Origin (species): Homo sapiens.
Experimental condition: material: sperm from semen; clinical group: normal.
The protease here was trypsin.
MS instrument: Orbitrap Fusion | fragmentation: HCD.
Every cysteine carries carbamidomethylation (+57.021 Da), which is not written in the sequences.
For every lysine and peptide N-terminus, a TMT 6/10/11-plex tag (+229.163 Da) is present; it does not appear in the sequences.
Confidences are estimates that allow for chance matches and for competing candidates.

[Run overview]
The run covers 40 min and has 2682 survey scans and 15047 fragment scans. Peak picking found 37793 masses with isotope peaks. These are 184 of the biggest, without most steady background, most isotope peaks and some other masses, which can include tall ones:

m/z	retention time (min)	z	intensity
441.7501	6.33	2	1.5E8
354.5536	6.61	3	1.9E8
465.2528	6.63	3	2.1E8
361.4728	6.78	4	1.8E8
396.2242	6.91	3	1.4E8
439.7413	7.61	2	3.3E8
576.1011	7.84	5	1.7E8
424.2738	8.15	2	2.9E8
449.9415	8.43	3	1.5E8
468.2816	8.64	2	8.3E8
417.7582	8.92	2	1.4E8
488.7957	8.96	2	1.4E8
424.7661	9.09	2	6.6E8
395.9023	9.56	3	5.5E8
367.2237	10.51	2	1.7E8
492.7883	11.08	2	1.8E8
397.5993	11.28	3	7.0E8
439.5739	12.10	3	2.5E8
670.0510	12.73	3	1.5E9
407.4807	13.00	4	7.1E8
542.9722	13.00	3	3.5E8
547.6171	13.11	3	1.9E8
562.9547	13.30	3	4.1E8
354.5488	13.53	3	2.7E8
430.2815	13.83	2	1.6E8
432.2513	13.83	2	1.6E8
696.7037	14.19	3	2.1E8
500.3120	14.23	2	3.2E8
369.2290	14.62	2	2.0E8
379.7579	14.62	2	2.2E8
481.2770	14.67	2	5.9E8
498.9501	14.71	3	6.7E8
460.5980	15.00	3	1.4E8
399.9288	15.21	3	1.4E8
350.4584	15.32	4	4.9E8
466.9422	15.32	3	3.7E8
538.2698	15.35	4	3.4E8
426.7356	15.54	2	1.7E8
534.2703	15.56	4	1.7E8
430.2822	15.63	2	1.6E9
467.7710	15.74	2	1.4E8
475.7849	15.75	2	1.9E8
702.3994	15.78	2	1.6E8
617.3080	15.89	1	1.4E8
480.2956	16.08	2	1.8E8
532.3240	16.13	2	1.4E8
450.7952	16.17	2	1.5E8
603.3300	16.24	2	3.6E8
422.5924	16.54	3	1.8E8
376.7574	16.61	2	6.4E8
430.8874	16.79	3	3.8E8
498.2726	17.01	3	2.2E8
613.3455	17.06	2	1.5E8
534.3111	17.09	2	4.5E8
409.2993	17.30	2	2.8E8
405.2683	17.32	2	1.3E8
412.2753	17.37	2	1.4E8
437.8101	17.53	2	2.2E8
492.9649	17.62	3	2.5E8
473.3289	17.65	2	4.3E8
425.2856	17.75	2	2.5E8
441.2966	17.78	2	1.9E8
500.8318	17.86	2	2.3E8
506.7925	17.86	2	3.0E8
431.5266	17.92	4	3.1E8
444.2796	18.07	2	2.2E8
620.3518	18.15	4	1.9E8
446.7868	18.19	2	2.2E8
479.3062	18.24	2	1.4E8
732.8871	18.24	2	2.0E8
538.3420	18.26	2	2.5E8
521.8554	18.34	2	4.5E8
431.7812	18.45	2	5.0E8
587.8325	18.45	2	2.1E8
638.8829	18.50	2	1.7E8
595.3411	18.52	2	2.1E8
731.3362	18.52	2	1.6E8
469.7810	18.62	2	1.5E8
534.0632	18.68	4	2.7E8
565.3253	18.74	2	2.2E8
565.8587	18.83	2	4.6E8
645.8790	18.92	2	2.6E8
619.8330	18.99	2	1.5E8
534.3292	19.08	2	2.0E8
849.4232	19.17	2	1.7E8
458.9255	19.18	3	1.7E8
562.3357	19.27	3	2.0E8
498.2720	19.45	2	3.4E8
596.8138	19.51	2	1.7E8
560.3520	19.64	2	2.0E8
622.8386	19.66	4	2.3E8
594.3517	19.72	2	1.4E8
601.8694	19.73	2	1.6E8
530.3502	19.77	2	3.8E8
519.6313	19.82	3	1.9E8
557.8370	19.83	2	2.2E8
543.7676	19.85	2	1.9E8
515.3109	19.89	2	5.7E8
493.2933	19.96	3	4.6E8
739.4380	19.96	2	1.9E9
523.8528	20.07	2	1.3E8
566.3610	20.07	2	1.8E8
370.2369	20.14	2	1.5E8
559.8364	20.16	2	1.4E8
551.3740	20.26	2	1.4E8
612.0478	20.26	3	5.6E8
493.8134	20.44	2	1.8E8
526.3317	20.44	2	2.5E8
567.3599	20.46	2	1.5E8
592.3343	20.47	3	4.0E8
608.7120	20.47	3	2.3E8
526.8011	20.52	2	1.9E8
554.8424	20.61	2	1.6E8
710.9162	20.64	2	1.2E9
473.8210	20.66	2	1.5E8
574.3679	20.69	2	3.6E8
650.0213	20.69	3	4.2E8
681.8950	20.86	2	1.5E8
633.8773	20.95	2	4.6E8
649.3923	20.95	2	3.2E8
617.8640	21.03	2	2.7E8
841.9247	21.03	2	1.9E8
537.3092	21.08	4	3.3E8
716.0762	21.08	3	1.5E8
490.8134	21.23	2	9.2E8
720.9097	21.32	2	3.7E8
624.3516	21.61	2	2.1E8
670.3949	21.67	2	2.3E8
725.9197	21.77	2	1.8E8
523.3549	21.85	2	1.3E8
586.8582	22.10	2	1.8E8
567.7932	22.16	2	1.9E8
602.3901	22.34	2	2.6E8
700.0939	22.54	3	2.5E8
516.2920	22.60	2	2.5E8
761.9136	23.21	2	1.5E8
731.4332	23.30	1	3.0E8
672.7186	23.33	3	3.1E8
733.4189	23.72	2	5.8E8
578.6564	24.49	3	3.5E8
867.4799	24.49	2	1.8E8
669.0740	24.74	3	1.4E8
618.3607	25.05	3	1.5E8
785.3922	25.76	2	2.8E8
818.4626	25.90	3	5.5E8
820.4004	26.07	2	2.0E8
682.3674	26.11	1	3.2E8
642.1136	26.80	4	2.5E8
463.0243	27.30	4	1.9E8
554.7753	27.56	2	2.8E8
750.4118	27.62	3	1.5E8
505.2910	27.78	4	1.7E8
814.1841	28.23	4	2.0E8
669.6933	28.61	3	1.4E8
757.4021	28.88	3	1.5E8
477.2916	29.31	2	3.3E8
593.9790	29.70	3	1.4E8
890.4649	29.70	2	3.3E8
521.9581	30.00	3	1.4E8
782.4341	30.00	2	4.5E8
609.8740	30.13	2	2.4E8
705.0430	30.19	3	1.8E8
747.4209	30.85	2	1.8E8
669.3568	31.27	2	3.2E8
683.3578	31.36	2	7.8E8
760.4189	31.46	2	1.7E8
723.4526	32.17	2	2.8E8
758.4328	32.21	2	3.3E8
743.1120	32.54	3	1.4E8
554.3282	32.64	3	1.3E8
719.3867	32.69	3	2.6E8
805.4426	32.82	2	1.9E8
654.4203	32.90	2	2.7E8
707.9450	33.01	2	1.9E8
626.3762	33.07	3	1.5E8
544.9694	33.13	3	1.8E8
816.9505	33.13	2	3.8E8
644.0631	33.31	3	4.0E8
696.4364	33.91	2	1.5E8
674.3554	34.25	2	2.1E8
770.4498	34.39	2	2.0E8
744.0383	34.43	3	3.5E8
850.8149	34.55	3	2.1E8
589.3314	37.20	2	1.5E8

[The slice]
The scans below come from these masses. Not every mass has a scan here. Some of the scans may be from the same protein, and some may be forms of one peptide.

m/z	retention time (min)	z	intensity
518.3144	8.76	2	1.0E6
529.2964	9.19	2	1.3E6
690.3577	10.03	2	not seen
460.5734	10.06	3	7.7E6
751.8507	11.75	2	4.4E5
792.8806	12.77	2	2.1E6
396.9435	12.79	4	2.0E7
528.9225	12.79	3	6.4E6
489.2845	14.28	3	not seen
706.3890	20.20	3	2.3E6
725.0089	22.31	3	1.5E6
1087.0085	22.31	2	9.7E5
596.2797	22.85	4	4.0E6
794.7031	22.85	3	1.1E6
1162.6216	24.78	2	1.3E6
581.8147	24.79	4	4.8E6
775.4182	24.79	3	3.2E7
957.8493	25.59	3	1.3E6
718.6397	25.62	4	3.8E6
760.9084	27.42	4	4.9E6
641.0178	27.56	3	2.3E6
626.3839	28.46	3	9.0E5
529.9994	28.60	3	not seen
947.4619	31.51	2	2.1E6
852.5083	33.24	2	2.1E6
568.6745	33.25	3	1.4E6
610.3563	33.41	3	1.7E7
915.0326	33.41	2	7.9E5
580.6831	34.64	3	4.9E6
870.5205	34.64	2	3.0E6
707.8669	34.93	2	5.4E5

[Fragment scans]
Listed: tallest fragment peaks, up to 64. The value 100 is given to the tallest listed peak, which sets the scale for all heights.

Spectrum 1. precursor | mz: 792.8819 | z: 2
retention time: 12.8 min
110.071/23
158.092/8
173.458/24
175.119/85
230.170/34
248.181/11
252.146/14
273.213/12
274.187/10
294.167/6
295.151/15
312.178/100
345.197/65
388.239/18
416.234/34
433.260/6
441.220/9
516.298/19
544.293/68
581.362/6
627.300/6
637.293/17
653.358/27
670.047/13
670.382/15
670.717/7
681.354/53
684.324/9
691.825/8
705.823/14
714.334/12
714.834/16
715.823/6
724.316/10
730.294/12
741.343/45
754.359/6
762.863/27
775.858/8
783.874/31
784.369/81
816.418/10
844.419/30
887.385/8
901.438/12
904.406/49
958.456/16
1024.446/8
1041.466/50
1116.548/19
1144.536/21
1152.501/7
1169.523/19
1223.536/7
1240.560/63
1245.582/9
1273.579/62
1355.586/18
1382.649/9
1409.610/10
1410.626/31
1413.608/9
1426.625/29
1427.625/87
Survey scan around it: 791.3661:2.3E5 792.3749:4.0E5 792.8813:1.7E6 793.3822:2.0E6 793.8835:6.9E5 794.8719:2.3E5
Peak annotations:
110.071  immonium H
158.092  y1-NH3
175.119  y1
230.170  whole tag
294.167  y2-H2O
295.151  y2-NH3
312.178  y2
345.197  b1
388.239  a2
416.234  b2
441.220  y3
516.298  a3
544.293  b3
627.300  y4
637.293  b9++
653.358  a4
681.354  b4
684.324  y5
705.823  b10++
724.316  y6-NH3
741.343  y6
783.874  p-H2O++
784.369  p-NH3++
816.418  a5
844.419  b5
887.385  y7-NH3
901.438  b6
904.406  y7
958.456  b7
1024.446  y8-NH3
1041.466  y8
1116.548  a8
1144.536  b8
1152.501  y9-NH3
1169.523  y9
1223.536  y10-NH3
1240.560  y10
1245.582  a9
1273.579  b9
1382.649  a10
1410.626  b10
Proposed peptide: DAQHYGGWEHR (confidence 99%)
Source protein: Neutral alpha-glucosidase AB (GANAB, Q14697)

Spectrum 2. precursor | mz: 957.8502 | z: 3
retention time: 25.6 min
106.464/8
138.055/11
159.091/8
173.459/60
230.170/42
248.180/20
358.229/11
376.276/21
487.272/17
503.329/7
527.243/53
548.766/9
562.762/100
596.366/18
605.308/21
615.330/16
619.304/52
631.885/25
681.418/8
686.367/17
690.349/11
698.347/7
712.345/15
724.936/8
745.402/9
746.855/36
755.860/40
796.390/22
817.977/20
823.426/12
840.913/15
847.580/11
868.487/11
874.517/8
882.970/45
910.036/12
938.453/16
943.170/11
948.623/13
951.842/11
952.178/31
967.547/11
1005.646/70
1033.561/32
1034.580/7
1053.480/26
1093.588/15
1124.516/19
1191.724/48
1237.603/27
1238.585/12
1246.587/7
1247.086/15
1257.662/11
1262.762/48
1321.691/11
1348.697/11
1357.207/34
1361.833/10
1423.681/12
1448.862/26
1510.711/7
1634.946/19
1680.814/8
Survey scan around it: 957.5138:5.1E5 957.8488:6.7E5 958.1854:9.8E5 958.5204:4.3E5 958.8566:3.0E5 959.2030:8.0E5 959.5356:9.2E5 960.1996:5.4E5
Peak annotations:
159.091  immonium W
230.170  whole tag
358.229  b1
376.276  y1
487.272  b2
503.329  y5++
527.243  b7++
562.762  b8++
596.366  y6++
615.330  b3
619.304  b9++
631.885  y7++
681.418  y8++
686.367  b4
712.345  b10++
724.936  y9++
746.855  b11-H2O++
755.860  b11++
796.390  b12-H2O++
817.977  y10++
823.426  b5
840.913  b13++
847.580  y3
874.517  y11++
910.036  y12++
938.453  b6
948.623  y4
951.842  p-H2O+++
952.178  p-NH3+++
967.547  y13++
1005.646  y5
1053.480  b7
1093.588  y15++
1124.516  b8
1191.724  y6
1237.603  b9
1257.662  y18++
1262.762  y7
1361.833  y8
1423.681  b10
1448.862  y9
1510.711  b11
1634.946  y10
1680.814  b13
Proposed peptide: QEQAHDDAIWSVAWGTNKK (confidence 99%)
Source protein: Superkiller complex protein 8 (SKIC8, Q9GZS3)

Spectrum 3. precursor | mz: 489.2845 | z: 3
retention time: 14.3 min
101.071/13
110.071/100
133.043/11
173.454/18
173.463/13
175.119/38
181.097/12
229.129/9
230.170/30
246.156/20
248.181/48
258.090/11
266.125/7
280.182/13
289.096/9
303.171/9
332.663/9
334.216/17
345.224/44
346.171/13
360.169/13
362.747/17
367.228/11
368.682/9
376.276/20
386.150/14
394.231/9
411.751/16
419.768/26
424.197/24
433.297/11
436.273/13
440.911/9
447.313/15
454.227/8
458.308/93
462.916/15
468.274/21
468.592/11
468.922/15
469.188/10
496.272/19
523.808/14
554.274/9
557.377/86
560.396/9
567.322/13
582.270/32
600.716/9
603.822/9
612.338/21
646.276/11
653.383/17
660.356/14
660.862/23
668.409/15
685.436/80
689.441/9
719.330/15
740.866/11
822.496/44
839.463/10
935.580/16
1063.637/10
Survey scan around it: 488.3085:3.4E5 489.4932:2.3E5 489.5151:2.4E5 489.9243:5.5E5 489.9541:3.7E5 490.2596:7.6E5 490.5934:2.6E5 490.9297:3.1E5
Peak annotations:
110.071  immonium H
133.043  immonium C(cam)
230.170  whole tag
332.663  b3++
345.224  y4++
367.228  b1
376.276  y1
447.313  y2
560.396  y3
689.441  y4
Proposed peptide: HHCLELAK (confidence 99%)
Source protein: Nuclear pore complex protein Nup107 (NUP107, P57740)

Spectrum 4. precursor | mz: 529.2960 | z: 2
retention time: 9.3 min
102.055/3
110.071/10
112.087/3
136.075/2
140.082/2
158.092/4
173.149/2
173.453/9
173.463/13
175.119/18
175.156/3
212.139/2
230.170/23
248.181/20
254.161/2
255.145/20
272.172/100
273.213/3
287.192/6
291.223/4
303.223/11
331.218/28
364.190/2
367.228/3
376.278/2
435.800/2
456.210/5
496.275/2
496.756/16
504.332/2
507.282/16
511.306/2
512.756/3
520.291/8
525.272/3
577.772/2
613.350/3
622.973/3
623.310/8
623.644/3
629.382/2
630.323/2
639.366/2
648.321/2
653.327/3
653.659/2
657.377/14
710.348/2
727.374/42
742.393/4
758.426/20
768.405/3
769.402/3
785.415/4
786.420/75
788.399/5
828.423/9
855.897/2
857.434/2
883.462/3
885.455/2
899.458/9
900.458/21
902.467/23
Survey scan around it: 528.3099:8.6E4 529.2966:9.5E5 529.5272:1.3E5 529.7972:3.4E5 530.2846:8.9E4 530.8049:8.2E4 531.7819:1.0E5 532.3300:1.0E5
Peak annotations:
102.055  immonium E
112.087  immonium R-NH3
158.092  y1-NH3
175.119  y1
230.170  whole tag
254.161  y2-H2O
255.145  y2-NH3
272.172  y2
303.223  a1
331.218  b1
364.190  y6++
456.210  internal-PTQE
511.306  b3-H2O
520.291  p-H2O++
629.382  a4
630.323  y5
639.366  b4-H2O
657.377  b4
710.348  y6-NH3
727.374  y6
758.426  a5
768.405  b5-H2O
786.420  b5
Proposed peptide: TPTQEPR (confidence 90%)
Source protein: Patatin-like phospholipase domain-containing protein 6 (PNPLA6, Q8IY17)

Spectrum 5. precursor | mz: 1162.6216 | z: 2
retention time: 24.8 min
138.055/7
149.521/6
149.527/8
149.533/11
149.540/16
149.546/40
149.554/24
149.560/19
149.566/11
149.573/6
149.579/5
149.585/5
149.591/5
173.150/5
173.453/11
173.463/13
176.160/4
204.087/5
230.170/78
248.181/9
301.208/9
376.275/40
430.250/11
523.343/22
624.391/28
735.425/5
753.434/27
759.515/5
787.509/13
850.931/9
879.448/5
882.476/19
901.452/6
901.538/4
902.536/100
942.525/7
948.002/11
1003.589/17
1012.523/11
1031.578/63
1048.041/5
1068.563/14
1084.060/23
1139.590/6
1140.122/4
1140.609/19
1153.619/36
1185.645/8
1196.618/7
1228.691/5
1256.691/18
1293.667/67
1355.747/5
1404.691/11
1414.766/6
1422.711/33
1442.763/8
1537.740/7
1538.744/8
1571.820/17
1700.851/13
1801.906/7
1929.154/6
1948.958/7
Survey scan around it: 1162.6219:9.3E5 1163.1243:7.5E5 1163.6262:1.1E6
Peak annotations:
230.170  whole tag
301.208  b1
376.275  y1
430.250  b2
523.343  y2
624.391  y3
735.425  y4-H2O
753.434  y4
759.515  a3
787.509  b3
850.931  b11++
882.476  y5
901.452  b12++
902.536  b4
948.002  y12++
1003.589  a5
1012.523  y13++
1031.578  b5
1068.563  y6
1139.590  y7
1153.619  p-H2O++
1185.645  b7
1196.618  y8
1228.691  a8
1256.691  b8
1293.667  y9
1404.691  y10-H2O
1414.766  a9
1422.711  y10
1442.763  b9
1537.740  y11
1538.744  y11 M+1
1571.820  b10
1700.851  b11
1801.906  b12
1948.958  b13
Proposed peptide: AEKDEPGAWEETFK (confidence 99%)
Source protein: Neutral alpha-glucosidase AB (GANAB, Q14697)

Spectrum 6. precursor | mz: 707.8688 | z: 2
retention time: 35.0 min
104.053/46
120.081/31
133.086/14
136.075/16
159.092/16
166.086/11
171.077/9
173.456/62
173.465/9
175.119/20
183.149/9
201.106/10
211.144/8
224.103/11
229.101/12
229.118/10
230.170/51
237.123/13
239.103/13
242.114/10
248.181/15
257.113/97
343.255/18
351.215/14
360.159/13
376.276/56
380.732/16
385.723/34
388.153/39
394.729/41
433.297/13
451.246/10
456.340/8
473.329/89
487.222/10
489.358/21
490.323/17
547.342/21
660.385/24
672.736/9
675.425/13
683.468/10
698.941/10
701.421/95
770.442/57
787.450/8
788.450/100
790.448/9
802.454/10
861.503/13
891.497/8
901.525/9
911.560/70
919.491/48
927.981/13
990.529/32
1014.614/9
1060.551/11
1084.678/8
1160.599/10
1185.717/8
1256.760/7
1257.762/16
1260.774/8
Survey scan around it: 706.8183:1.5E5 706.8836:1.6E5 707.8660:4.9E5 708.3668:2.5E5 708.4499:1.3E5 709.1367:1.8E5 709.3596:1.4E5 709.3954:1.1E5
Peak annotations:
104.053  immonium M
120.081  immonium F
166.086  y1
224.103  internal-PGS-H2O
230.170  whole tag
237.123  y2
242.114  internal-PGS
343.255  b1
490.323  b2
547.342  b3
701.421  b5
770.442  b6-H2O
788.450  b6
891.497  a7
919.491  b7
990.529  b8
1160.599  b10-H2O
Proposed peptide: IFGPGSMASTAF (confidence 99%)
Source protein: Rho family-interacting cell polarization regulator 1 (RIPOR1, Q6ZS17)

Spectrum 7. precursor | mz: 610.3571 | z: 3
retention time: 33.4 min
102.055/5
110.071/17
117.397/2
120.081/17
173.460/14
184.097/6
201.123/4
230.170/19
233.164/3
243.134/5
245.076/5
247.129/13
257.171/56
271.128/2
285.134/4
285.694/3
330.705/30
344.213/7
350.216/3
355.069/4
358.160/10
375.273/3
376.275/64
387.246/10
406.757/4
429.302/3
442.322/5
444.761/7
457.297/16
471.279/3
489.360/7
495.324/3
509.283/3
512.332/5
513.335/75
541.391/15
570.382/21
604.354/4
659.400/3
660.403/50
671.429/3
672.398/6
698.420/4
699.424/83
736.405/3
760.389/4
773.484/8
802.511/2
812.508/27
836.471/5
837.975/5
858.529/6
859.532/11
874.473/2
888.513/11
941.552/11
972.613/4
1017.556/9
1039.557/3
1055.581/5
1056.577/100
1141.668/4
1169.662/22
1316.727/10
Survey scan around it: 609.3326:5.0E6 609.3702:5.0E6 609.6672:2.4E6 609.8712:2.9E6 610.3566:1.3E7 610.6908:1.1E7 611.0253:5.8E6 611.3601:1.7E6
Peak annotations:
102.055  immonium E
110.071  immonium H
120.081  immonium F
230.170  whole tag
243.134  internal-LE
245.076  internal-ED
257.171  y2++
285.134  internal-FH
330.705  y3++
344.213  b1
358.160  internal-IED
376.275  y1
387.246  y4++
429.302  a2
444.761  y5++
457.297  b2
495.324  y2-H2O
509.283  y6++
513.335  y2
570.382  b3
604.354  p-H2O+++
660.403  y3
671.429  a4
699.424  b4
773.484  y4
812.508  b5
888.513  y5
941.552  b6
1017.556  y6
1039.557  b7-NH3
1056.577  b7
1141.668  a8
1169.662  b8
1316.727  b9
Proposed peptide: NLLEIEDIFHK (confidence 99%)
Source protein: Dynein axonemal heavy chain 2 (DNAH2, Q9P225)

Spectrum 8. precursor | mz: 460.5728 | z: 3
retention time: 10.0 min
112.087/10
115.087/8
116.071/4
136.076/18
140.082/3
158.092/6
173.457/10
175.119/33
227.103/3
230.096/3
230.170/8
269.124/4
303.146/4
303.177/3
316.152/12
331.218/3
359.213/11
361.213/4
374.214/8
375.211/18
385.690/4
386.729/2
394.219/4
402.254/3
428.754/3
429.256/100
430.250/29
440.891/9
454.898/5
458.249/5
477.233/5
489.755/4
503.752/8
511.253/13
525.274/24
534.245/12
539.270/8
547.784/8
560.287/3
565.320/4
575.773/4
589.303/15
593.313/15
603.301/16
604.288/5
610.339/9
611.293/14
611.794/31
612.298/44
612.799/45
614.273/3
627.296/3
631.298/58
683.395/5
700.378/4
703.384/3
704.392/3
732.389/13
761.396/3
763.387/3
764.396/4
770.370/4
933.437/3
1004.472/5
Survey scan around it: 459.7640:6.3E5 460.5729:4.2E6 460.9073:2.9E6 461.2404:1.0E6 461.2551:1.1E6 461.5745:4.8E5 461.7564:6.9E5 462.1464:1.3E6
Peak annotations:
112.087  immonium R-NH3
136.076  immonium Y
158.092  y1-NH3
175.119  y1
230.170  whole tag
303.177  y2
316.152  y5++
331.218  a1
359.213  b1
374.214  y3
375.211  b4++
385.690  y6-NH3++
402.254  a2
430.250  b2
454.898  p-NH3+++
503.752  b6++
511.253  y8++
534.245  y4
539.270  b7++
565.320  a3
593.313  b3
603.301  b8++
614.273  y5-NH3
631.298  y5
732.389  b4-NH3
770.370  y6-NH3
933.437  y7-NH3
1004.472  y8-NH3
Proposed peptide: EAYRPCAQR (confidence 99%)
Source protein: Dynein axonemal heavy chain 2 (DNAH2, Q9P225)

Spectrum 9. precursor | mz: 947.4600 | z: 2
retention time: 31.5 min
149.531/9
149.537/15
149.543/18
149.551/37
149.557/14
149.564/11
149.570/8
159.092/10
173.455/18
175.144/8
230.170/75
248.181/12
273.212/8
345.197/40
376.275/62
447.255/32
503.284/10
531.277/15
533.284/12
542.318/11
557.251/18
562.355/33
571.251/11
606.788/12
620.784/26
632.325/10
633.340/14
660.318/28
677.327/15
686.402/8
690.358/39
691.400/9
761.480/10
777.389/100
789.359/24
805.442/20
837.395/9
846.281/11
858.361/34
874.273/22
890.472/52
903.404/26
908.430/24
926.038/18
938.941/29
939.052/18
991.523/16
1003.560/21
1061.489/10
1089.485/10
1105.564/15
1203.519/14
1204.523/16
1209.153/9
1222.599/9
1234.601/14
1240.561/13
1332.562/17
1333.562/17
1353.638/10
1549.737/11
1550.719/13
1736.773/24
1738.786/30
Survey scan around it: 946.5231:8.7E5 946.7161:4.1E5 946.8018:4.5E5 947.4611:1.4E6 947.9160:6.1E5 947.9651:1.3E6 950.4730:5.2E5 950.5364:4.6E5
Peak annotations:
159.092  immonium W
230.170  whole tag
345.197  b1
376.275  y1
503.284  a2
531.277  b2
562.355  y2
632.325  a3
660.318  b3
691.400  y3
789.359  b4
805.442  y4
903.404  b5
938.941  p-NH3++
991.523  y5
1061.489  a6
1089.485  b6
1105.564  y6
1203.519  b7
1204.523  b7 M+1
1234.601  y7
1332.562  b8
1333.562  b8 M+1
1549.737  y9
Proposed peptide: DWEENWNEWK (confidence 99%)
Source protein: Dynein axonemal heavy chain 2 (DNAH2, Q9P225)

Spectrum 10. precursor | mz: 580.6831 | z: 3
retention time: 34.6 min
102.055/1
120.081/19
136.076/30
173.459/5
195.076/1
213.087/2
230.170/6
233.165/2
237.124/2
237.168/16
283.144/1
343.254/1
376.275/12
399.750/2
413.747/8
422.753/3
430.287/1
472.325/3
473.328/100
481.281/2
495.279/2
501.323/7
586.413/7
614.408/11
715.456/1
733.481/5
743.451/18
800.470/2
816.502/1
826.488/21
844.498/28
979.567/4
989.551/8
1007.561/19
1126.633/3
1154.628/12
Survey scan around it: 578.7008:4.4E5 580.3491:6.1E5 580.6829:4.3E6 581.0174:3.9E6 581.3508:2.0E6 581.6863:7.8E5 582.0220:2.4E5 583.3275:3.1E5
Peak annotations:
102.055  immonium E
120.081  immonium F
136.076  immonium Y
230.170  whole tag
237.168  y2++
343.254  b1
376.275  y1
430.287  b2
473.328  y2
501.323  b3
586.413  y3
614.408  b4
715.456  a5
733.481  y4
743.451  b5
816.502  a6
826.488  b6-H2O
844.498  b6
979.567  a7
989.551  b7-H2O
1007.561  b7
1126.633  y7
1154.628  b8
Proposed peptide: LSALETYFIPK (confidence 99%)
Source protein: Dynein axonemal heavy chain 2 (DNAH2, Q9P225)

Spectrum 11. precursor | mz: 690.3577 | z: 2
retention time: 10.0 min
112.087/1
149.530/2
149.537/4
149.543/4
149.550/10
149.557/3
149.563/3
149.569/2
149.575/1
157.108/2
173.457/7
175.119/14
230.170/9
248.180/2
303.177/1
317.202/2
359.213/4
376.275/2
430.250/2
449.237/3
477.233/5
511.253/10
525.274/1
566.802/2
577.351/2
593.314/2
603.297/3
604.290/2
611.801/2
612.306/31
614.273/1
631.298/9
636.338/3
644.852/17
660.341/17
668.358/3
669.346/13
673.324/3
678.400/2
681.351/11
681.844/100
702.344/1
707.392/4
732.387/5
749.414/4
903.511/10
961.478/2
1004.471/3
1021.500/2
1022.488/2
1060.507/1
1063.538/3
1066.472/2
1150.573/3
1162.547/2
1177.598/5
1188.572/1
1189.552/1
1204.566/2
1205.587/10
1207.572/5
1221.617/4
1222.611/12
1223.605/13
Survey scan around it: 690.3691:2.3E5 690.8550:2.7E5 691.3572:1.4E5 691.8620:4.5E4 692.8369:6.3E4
Same neutral mass as scan 8, in a different charge state and at about the same time. Recurring here: that scan's b1, b2, b3, b8++, y1, y2, y5 and y8++.
Peak annotations:
112.087  immonium R-NH3
157.108  y1-H2O
175.119  y1
230.170  whole tag
303.177  y2
359.213  b1
430.250  b2
511.253  y8++
593.314  b3
603.297  b8++
614.273  y5-NH3
631.298  y5
681.351  p-H2O++
681.844  p-NH3++
732.387  b4-NH3
749.414  b4
1004.471  y8-NH3
1021.500  y8
1060.507  b7-NH3
1177.598  a8
1188.572  b8-NH3
1205.587  b8
Proposed peptide: EAYRPCAQR (confidence 99%)
Source protein: Dynein axonemal heavy chain 2 (DNAH2, Q9P225)

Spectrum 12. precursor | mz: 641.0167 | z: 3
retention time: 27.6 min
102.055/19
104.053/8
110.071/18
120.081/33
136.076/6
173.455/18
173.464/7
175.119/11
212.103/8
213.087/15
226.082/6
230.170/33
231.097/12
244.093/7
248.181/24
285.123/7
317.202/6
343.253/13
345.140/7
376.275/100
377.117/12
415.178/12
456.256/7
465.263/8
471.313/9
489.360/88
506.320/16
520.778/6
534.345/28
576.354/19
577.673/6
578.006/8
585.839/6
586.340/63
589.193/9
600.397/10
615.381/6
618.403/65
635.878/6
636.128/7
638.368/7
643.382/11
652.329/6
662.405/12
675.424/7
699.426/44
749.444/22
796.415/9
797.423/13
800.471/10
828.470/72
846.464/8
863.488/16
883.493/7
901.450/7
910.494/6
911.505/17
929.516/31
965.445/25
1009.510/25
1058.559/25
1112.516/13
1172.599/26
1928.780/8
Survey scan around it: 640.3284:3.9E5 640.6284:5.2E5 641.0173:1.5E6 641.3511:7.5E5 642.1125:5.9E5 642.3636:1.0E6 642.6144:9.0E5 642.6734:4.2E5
Peak annotations:
102.055  immonium E
104.053  immonium M
213.087  internal-ET-H2O
230.170  whole tag
231.097  internal-ET
244.093  internal-QD
343.253  b1
345.140  internal-TEN
376.275  y1
471.313  b2
489.360  y2
586.340  b3
600.397  y3-H2O
618.403  y3
699.426  b4
749.444  y4
800.471  a5
828.470  b5
846.464  y5-NH3
863.488  y5
911.505  b6-H2O
929.516  b6
1058.559  b7
1172.599  b8
Proposed peptide: IQDLETENMELK (confidence 99%)
Source protein: PTB domain-containing engulfment adapter protein 1 (GULP1, Q9UBP9)

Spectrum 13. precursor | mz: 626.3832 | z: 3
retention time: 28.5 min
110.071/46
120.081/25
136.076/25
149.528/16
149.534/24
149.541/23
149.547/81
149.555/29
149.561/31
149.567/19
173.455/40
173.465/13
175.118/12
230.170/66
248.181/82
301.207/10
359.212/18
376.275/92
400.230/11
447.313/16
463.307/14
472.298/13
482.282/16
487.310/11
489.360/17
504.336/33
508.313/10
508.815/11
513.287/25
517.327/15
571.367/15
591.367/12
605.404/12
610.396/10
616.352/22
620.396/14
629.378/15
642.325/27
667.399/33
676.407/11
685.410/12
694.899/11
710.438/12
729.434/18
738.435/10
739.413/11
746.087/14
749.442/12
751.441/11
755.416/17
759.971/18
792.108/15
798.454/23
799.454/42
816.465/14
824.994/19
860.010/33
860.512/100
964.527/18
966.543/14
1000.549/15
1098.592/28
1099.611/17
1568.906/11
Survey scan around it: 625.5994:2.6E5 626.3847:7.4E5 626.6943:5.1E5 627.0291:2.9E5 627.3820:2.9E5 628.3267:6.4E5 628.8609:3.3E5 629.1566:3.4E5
Peak annotations:
230.170  whole tag
359.212  b1
376.275  y1
489.360  y2
508.313  b5++
508.815  b5++ M+1
610.396  y6++
620.396  y3
629.378  b7++
694.899  b8++
710.438  y8++
749.442  y4
751.441  b9++
759.971  y9++
Proposed peptide: EVAEKLEMLK (confidence 99%)
Source protein: Dynein axonemal heavy chain 2 (DNAH2, Q9P225)

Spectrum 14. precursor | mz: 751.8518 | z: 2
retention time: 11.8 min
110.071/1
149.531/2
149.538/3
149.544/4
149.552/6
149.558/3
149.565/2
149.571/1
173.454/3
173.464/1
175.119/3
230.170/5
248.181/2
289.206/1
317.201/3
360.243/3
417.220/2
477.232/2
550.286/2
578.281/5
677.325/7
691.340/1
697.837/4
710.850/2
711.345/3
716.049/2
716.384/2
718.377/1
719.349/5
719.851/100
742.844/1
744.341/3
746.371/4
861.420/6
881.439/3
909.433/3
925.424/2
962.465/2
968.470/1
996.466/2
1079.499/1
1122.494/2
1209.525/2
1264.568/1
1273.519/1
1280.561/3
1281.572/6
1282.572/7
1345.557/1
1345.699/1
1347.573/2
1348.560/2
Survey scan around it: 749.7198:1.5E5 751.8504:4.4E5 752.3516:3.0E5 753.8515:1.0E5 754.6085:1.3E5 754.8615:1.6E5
Peak annotations:
175.119  y1
230.170  whole tag
289.206  a1
317.201  b1
477.232  b2
550.286  a3
578.281  b3
718.377  a5
719.851  p-CH4SO++
742.844  p-H2O++
746.371  b5
861.420  y8-CH4SO
881.439  a6
909.433  b6
925.424  y8
962.465  y9-CH4SO
968.470  a7
996.466  b7
1079.499  b8-CH4SO
1122.494  y10-CH4SO
Proposed peptide: SCTPAYSM(+15.99)QGR (confidence 90%)
Source protein: Protein CIMAP1D (CIMAP1D, Q3SX64)

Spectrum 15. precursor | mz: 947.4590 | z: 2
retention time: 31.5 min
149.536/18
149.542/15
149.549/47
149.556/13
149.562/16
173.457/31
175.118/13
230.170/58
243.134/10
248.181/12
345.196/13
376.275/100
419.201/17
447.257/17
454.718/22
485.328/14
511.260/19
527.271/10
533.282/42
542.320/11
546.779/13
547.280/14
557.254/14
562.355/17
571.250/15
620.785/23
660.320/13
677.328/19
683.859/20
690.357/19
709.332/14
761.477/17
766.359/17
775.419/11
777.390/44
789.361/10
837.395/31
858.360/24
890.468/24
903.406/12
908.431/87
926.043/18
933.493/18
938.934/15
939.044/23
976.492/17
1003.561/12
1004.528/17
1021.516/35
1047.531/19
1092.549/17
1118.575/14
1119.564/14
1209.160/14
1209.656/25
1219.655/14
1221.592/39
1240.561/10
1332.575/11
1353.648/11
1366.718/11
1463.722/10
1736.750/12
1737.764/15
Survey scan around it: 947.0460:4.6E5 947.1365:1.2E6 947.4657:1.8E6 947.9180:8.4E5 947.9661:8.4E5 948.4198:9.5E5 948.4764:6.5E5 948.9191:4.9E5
Same precursor as scan 9 and at about the same time. Shared peaks include that scan's b1, b3, b4, b5, b8, y1 and y2.
Peak annotations:
230.170  whole tag
345.196  b1
376.275  y1
562.355  y2
660.320  b3
766.359  y9-H2O++
789.361  b4
903.406  b5
1332.575  b8
Proposed peptide: DWEENWNEWK (confidence 99%)
Source protein: Dynein axonemal heavy chain 2 (DNAH2, Q9P225)

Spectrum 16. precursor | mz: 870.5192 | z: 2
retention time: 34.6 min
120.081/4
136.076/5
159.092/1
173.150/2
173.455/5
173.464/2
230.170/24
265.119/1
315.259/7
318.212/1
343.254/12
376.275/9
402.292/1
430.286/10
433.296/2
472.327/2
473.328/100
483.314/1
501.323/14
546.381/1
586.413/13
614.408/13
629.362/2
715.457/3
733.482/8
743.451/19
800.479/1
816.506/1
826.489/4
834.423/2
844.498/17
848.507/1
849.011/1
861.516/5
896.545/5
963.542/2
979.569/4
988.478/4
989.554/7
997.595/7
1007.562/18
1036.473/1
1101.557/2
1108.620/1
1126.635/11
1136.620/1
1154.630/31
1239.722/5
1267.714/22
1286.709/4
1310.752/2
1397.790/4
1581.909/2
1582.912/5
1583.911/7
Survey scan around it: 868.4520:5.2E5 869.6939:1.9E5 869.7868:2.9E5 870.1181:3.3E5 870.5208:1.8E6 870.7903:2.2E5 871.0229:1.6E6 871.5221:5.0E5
The same neutral mass as scan 10, at another charge and at about the same time. Recurring here: that scan's b6, b7, b8, y1, y2, y3, y4 and y7.
Peak annotations:
120.081  immonium F
136.076  immonium Y
230.170  whole tag
265.119  internal-TY
315.259  a1
343.254  b1
376.275  y1
402.292  a2
430.286  b2
473.328  y2
483.314  b3-H2O
501.323  b3
586.413  y3
614.408  b4
715.457  a5
733.482  y4
743.451  b5
816.506  a6
826.489  b6-H2O
844.498  b6
861.516  p-H2O++
896.545  y5
979.569  a7
989.554  b7-H2O
997.595  y6
1007.562  b7
1108.620  y7-H2O
1126.635  y7
1136.620  b8-H2O
1154.630  b8
1239.722  y8
1267.714  b9
1310.752  y9
1397.790  y10
Proposed peptide: LSALETYFIPK (confidence 99%)
Source protein: Dynein axonemal heavy chain 2 (DNAH2, Q9P225)

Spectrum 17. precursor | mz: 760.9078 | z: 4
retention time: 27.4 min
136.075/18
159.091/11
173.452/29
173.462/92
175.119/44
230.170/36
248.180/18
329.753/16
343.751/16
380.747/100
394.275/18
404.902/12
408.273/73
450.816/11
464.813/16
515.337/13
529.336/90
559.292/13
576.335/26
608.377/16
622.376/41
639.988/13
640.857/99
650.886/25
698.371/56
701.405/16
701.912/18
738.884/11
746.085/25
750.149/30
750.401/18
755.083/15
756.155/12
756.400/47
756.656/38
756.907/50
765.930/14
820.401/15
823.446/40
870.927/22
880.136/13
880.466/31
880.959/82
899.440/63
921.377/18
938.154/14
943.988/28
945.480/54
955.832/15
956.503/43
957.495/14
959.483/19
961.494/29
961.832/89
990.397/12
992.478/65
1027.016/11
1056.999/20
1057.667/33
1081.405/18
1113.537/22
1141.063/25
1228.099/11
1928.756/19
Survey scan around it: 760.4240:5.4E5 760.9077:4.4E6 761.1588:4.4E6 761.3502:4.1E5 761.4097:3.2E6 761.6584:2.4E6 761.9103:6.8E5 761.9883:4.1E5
Peak annotations:
136.075  immonium Y
159.091  immonium W
175.119  y1
230.170  whole tag
343.751  b2++
380.747  y4++
408.273  b3++
464.813  b4++
529.336  b5++
576.335  y7++
622.376  b6++
640.857  y8++
650.886  b7++
698.371  y9++
701.405  b8++
701.912  b8++ M+1
756.400  p-H2O++++
756.656  p-NH3++++
756.907  p-NH3++++ M+1
765.930  b9++
820.401  y11++
823.446  b10++
870.927  y12++
880.136  b16+++
880.466  b16+++ M+1
880.959  b11++
899.440  y13++
945.480  b12++
992.478  y14++
1027.016  b13++
1056.999  y15++
1057.667  b5
1113.537  y16++
1141.063  b15++
Proposed peptide: KVELEWGTEDDEYLDKVER (confidence 99%)
Source protein: Histone deacetylase 11 (HDAC11, Q96DB2)

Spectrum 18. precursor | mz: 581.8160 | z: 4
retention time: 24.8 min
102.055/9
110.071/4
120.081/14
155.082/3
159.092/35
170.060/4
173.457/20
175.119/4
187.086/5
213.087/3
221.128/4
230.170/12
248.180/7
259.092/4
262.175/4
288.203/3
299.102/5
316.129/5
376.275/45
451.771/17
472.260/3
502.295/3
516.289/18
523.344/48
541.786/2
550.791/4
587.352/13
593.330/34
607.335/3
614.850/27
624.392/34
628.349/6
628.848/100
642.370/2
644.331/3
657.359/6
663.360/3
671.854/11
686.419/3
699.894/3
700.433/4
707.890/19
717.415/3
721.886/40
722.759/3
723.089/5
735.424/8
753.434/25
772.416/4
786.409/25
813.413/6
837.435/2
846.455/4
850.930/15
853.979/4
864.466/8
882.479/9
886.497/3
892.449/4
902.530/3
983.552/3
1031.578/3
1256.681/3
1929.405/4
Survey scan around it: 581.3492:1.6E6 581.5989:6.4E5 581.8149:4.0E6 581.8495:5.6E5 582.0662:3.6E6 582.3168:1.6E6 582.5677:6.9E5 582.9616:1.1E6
Same neutral mass as scan 5, in a different charge state and at about the same time. The peaks in common include that scan's b5, b8, b11++, y1, y2, y3, y4 and y5.
Peak annotations:
102.055  immonium E
120.081  immonium F
155.082  internal-PG
159.092  immonium W
230.170  whole tag
259.092  internal-EE
262.175  y2++
316.129  internal-WE
376.275  y1
451.771  b4++
516.289  b5++
523.344  y2
593.330  b7++
624.392  y3
628.848  b8++
721.886  b9++
735.424  y4-H2O
753.434  y4
786.409  b10++
850.930  b11++
864.466  y5-H2O
882.479  y5
892.449  b12-H2O++
902.530  b4
1031.578  b5
1256.681  b8
Proposed peptide: AEKDEPGAWEETFK (confidence 99%)
Source protein: Neutral alpha-glucosidase AB (GANAB, Q14697)

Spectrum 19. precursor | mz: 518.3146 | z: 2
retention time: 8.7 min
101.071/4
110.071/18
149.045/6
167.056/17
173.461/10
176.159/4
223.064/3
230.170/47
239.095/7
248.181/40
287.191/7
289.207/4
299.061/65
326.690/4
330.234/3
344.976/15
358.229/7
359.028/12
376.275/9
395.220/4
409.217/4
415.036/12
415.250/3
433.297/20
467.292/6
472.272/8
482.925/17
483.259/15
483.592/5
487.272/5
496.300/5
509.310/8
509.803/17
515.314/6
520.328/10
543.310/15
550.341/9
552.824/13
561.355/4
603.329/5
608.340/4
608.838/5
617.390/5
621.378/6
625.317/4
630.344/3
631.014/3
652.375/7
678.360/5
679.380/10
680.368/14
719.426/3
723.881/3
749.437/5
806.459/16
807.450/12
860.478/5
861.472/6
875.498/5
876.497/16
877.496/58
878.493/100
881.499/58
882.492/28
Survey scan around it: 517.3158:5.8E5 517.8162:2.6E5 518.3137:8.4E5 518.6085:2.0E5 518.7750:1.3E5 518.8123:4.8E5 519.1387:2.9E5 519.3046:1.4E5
Peak annotations:
230.170  whole tag
289.207  a1
376.275  y1
433.297  y2
509.310  p-H2O++
509.803  p-NH3++
603.329  b5
719.426  y6
Proposed peptide: SGAGTGK (confidence 90%)
Source protein: Mastermind-like protein 3 (MAML3, Q96JK9)

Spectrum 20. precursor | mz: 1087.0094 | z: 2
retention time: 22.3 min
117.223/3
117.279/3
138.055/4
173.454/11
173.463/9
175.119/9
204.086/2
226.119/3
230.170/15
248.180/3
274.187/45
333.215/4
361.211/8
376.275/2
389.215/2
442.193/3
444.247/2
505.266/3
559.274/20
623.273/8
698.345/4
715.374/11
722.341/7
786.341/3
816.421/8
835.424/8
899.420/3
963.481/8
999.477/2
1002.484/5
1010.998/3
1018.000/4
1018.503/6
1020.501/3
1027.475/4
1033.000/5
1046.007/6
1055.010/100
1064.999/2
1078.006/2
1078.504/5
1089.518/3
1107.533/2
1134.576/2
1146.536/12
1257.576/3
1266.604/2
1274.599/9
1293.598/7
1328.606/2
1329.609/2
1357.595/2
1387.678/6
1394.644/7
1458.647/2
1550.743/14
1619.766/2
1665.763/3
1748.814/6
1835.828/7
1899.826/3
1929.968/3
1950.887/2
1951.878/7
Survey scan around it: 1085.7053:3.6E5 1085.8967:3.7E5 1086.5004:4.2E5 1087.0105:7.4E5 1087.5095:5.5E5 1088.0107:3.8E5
Peak annotations:
175.119  y1
230.170  whole tag
274.187  y2
333.215  a1
361.211  b1
389.215  y3
442.193  internal-PQTD
444.247  b2-CH4SO
559.274  b3-CH4SO
623.273  b3
698.345  y6-NH3
715.374  y6
722.341  b4-CH4SO
786.341  b4
816.421  y7
835.424  b5-CH4SO
899.420  b5
963.481  b6-CH4SO
999.477  a6
1002.484  y9
1020.501  b7-CH4SO
1027.475  b6
1055.010  p-CH4SO++
1078.006  p-H2O++
1078.504  p-NH3++
1089.518  y10
1107.533  b8-CH4SO
1146.536  y11
1257.576  y12-NH3
1274.599  y12
1293.598  b10-CH4SO
1329.609  a10
1357.595  b10
1387.678  y13
1394.644  b11-CH4SO
1458.647  b11
1550.743  y14
1619.766  b13-CH4SO
1665.763  y15
1748.814  y16-CH4SO
1835.828  b15-CH4SO
1899.826  b15
Proposed peptide: MM(+15.99)DYLQGSGETPQTDVR (confidence 95%)
Source protein: Neutral alpha-glucosidase AB (GANAB, Q14697)

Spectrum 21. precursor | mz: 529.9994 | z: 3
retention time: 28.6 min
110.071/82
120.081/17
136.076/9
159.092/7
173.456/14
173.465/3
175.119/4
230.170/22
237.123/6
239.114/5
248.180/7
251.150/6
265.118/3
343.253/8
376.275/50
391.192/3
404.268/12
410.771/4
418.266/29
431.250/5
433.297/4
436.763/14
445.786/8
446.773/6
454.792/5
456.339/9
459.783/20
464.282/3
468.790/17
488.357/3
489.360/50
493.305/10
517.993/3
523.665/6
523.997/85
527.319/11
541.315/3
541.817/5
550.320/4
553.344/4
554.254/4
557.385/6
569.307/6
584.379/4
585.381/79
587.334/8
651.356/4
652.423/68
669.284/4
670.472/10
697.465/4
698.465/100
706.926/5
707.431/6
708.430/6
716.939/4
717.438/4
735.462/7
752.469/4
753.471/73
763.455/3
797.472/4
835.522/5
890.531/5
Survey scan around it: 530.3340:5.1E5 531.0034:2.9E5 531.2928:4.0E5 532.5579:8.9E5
Peak annotations:
110.071  immonium H
136.076  immonium Y
230.170  whole tag
237.123  internal-TY-CO
239.114  internal-HT
251.150  internal-LH
265.118  internal-TY
343.253  b1
376.275  y1
418.266  b5++
436.763  y5-H2O++
456.339  b2
459.783  b6-H2O++
468.790  b6++
489.360  y2
493.305  y6-H2O++
523.997  p-H2O+++
541.315  b7-H2O++
550.320  b7++
557.385  a3
585.381  b3
652.423  y3
670.472  a4
698.465  b4
735.462  y4-H2O
753.471  y4
835.522  b5
890.531  y5
Proposed peptide: LLELHTYLK (confidence 99%)
Source protein: Dynein axonemal heavy chain 2 (DNAH2, Q9P225)

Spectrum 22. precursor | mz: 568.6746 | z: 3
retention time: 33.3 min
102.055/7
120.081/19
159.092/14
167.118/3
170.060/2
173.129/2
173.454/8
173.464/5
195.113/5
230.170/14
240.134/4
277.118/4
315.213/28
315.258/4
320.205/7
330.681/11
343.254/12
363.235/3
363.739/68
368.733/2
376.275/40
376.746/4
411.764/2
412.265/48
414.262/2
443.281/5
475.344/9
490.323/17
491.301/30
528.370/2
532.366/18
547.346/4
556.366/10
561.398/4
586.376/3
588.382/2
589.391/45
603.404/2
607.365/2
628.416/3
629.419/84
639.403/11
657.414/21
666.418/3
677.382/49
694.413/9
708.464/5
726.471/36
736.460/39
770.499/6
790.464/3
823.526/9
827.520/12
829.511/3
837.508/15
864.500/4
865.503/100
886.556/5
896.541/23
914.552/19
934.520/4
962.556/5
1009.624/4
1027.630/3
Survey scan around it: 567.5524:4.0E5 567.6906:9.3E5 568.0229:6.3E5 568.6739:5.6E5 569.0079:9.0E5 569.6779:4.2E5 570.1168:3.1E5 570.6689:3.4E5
Peak annotations:
159.092  immonium W
230.170  whole tag
330.681  y3-NH3++
376.275  y1
443.281  b2
491.301  y2
528.370  a3
556.366  b3
629.419  a4
639.403  b4-H2O
657.414  b4
677.382  y3
770.499  b5
790.464  y4
827.520  b6
886.556  a7
896.541  b7-H2O
914.552  b7
934.520  y6
1009.624  b8-H2O
1027.630  b8
Proposed peptide: VNLTLGSIWDK (confidence 99%)
Source protein: Isoform 2 of Neutral alpha-glucosidase AB (GANAB, Q14697-2)

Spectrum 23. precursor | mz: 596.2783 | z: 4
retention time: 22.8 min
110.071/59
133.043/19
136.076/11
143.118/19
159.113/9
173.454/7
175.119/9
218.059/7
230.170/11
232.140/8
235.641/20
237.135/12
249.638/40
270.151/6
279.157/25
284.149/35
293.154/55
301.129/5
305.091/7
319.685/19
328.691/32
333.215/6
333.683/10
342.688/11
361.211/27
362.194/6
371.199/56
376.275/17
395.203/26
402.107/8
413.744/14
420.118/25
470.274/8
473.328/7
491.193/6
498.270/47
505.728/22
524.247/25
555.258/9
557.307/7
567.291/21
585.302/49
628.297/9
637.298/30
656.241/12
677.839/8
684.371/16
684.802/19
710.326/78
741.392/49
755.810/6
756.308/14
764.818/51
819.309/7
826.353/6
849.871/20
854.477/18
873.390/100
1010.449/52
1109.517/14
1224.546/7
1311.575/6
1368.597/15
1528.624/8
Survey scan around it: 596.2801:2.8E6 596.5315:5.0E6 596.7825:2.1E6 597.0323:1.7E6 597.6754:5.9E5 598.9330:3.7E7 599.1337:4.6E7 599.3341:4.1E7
Peak annotations:
110.071  immonium H
133.043  immonium C(cam)
136.076  immonium Y
175.119  y1
218.059  internal-CG
230.170  whole tag
232.140  y2
237.135  internal-VH
249.638  b2++
284.149  b3-H2O++
293.154  b3++
301.129  internal-HY
305.091  internal-CGS
333.215  a1
333.683  b4-H2O++
342.688  b4++
361.211  b1
362.194  b5-H2O++
371.199  b5++
395.203  y3
420.118  internal-CGSD
470.274  a2
498.270  b2
505.728  y7++
524.247  y4
555.258  y8++
557.307  a3
567.291  b3-H2O
585.302  b3
628.297  b10-H2O++
637.298  b10++
684.371  b4
684.802  y11++
710.326  y5
741.392  b5
755.810  y12-H2O++
756.308  y12-NH3++
764.818  y12++
849.871  y14++
854.477  b6
873.390  y6
1010.449  y7
1109.517  y8
1224.546  y9
1311.575  y10
1368.597  y11
1528.624  y12
Proposed peptide: MHSVGICGSDVHYWEYGR (confidence 99%)
Source protein: Sorbitol dehydrogenase (SORD, Q00796)

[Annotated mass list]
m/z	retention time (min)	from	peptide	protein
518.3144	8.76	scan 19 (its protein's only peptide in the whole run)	SGAGTGK	MAML3 (rests on one peptide)
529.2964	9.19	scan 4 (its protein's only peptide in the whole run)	TPTQEPR	PNPLA6 (rests on one peptide)
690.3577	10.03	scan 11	EAYRPCAQR	DNAH2
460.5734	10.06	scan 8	EAYRPCAQR	DNAH2
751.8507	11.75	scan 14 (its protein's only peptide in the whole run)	SCTPAYSM(+15.99)QGR	CIMAP1D (rests on one peptide)
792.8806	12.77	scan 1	DAQHYGGWEHR	GANAB
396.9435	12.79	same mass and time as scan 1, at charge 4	DAQHYGGWEHR	GANAB
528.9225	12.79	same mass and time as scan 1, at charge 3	DAQHYGGWEHR	GANAB
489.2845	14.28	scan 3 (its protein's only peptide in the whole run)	HHCLELAK	NUP107 (rests on one peptide)
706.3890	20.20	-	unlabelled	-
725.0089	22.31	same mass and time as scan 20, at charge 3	MM(+15.99)DYLQGSGETPQTDVR	GANAB
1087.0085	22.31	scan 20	MM(+15.99)DYLQGSGETPQTDVR	GANAB
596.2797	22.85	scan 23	MHSVGICGSDVHYWEYGR	SORD
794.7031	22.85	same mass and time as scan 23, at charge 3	MHSVGICGSDVHYWEYGR	SORD
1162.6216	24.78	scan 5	AEKDEPGAWEETFK	GANAB
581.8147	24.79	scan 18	AEKDEPGAWEETFK	GANAB
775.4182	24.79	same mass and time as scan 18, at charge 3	AEKDEPGAWEETFK	GANAB
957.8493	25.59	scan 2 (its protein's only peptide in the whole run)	QEQAHDDAIWSVAWGTNKK	SKIC8 (rests on one peptide)
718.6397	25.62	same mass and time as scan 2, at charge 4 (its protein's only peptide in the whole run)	QEQAHDDAIWSVAWGTNKK	SKIC8 (rests on one peptide)
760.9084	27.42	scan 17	KVELEWGTEDDEYLDKVER	HDAC11
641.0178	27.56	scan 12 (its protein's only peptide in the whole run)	IQDLETENMELK	GULP1 (rests on one peptide)
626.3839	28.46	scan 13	EVAEKLEMLK	DNAH2
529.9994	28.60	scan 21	LLELHTYLK	DNAH2
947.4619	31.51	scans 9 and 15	DWEENWNEWK	DNAH2
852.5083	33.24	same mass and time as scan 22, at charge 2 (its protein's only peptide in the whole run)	VNLTLGSIWDK	GANAB (rests on one peptide)
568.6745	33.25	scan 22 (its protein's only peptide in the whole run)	VNLTLGSIWDK	GANAB (rests on one peptide)
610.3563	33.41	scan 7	NLLEIEDIFHK	DNAH2
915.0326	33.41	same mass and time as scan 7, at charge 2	NLLEIEDIFHK	DNAH2
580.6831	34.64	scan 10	LSALETYFIPK	DNAH2
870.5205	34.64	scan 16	LSALETYFIPK	DNAH2
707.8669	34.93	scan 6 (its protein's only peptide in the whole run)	IFGPGSMASTAF	RIPOR1 (rests on one peptide)

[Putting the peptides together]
- Scans 1, 5, 18 and 20: 3 peptides of Neutral alpha-glucosidase AB (GANAB, Q14697). These scans cover residues 218-231, 338-354 and 559-569 of its 944 residues.
- Scans 7, 8, 9, 10, 11, 13, 15, 16 and 21: 6 peptides of Dynein axonemal heavy chain 2 (DNAH2, Q9P225). These scans cover residues 423-433, 1047-1055, 1239-1248, 3243-3252, 3605-3613 and 4078-4088 of its 4427 residues.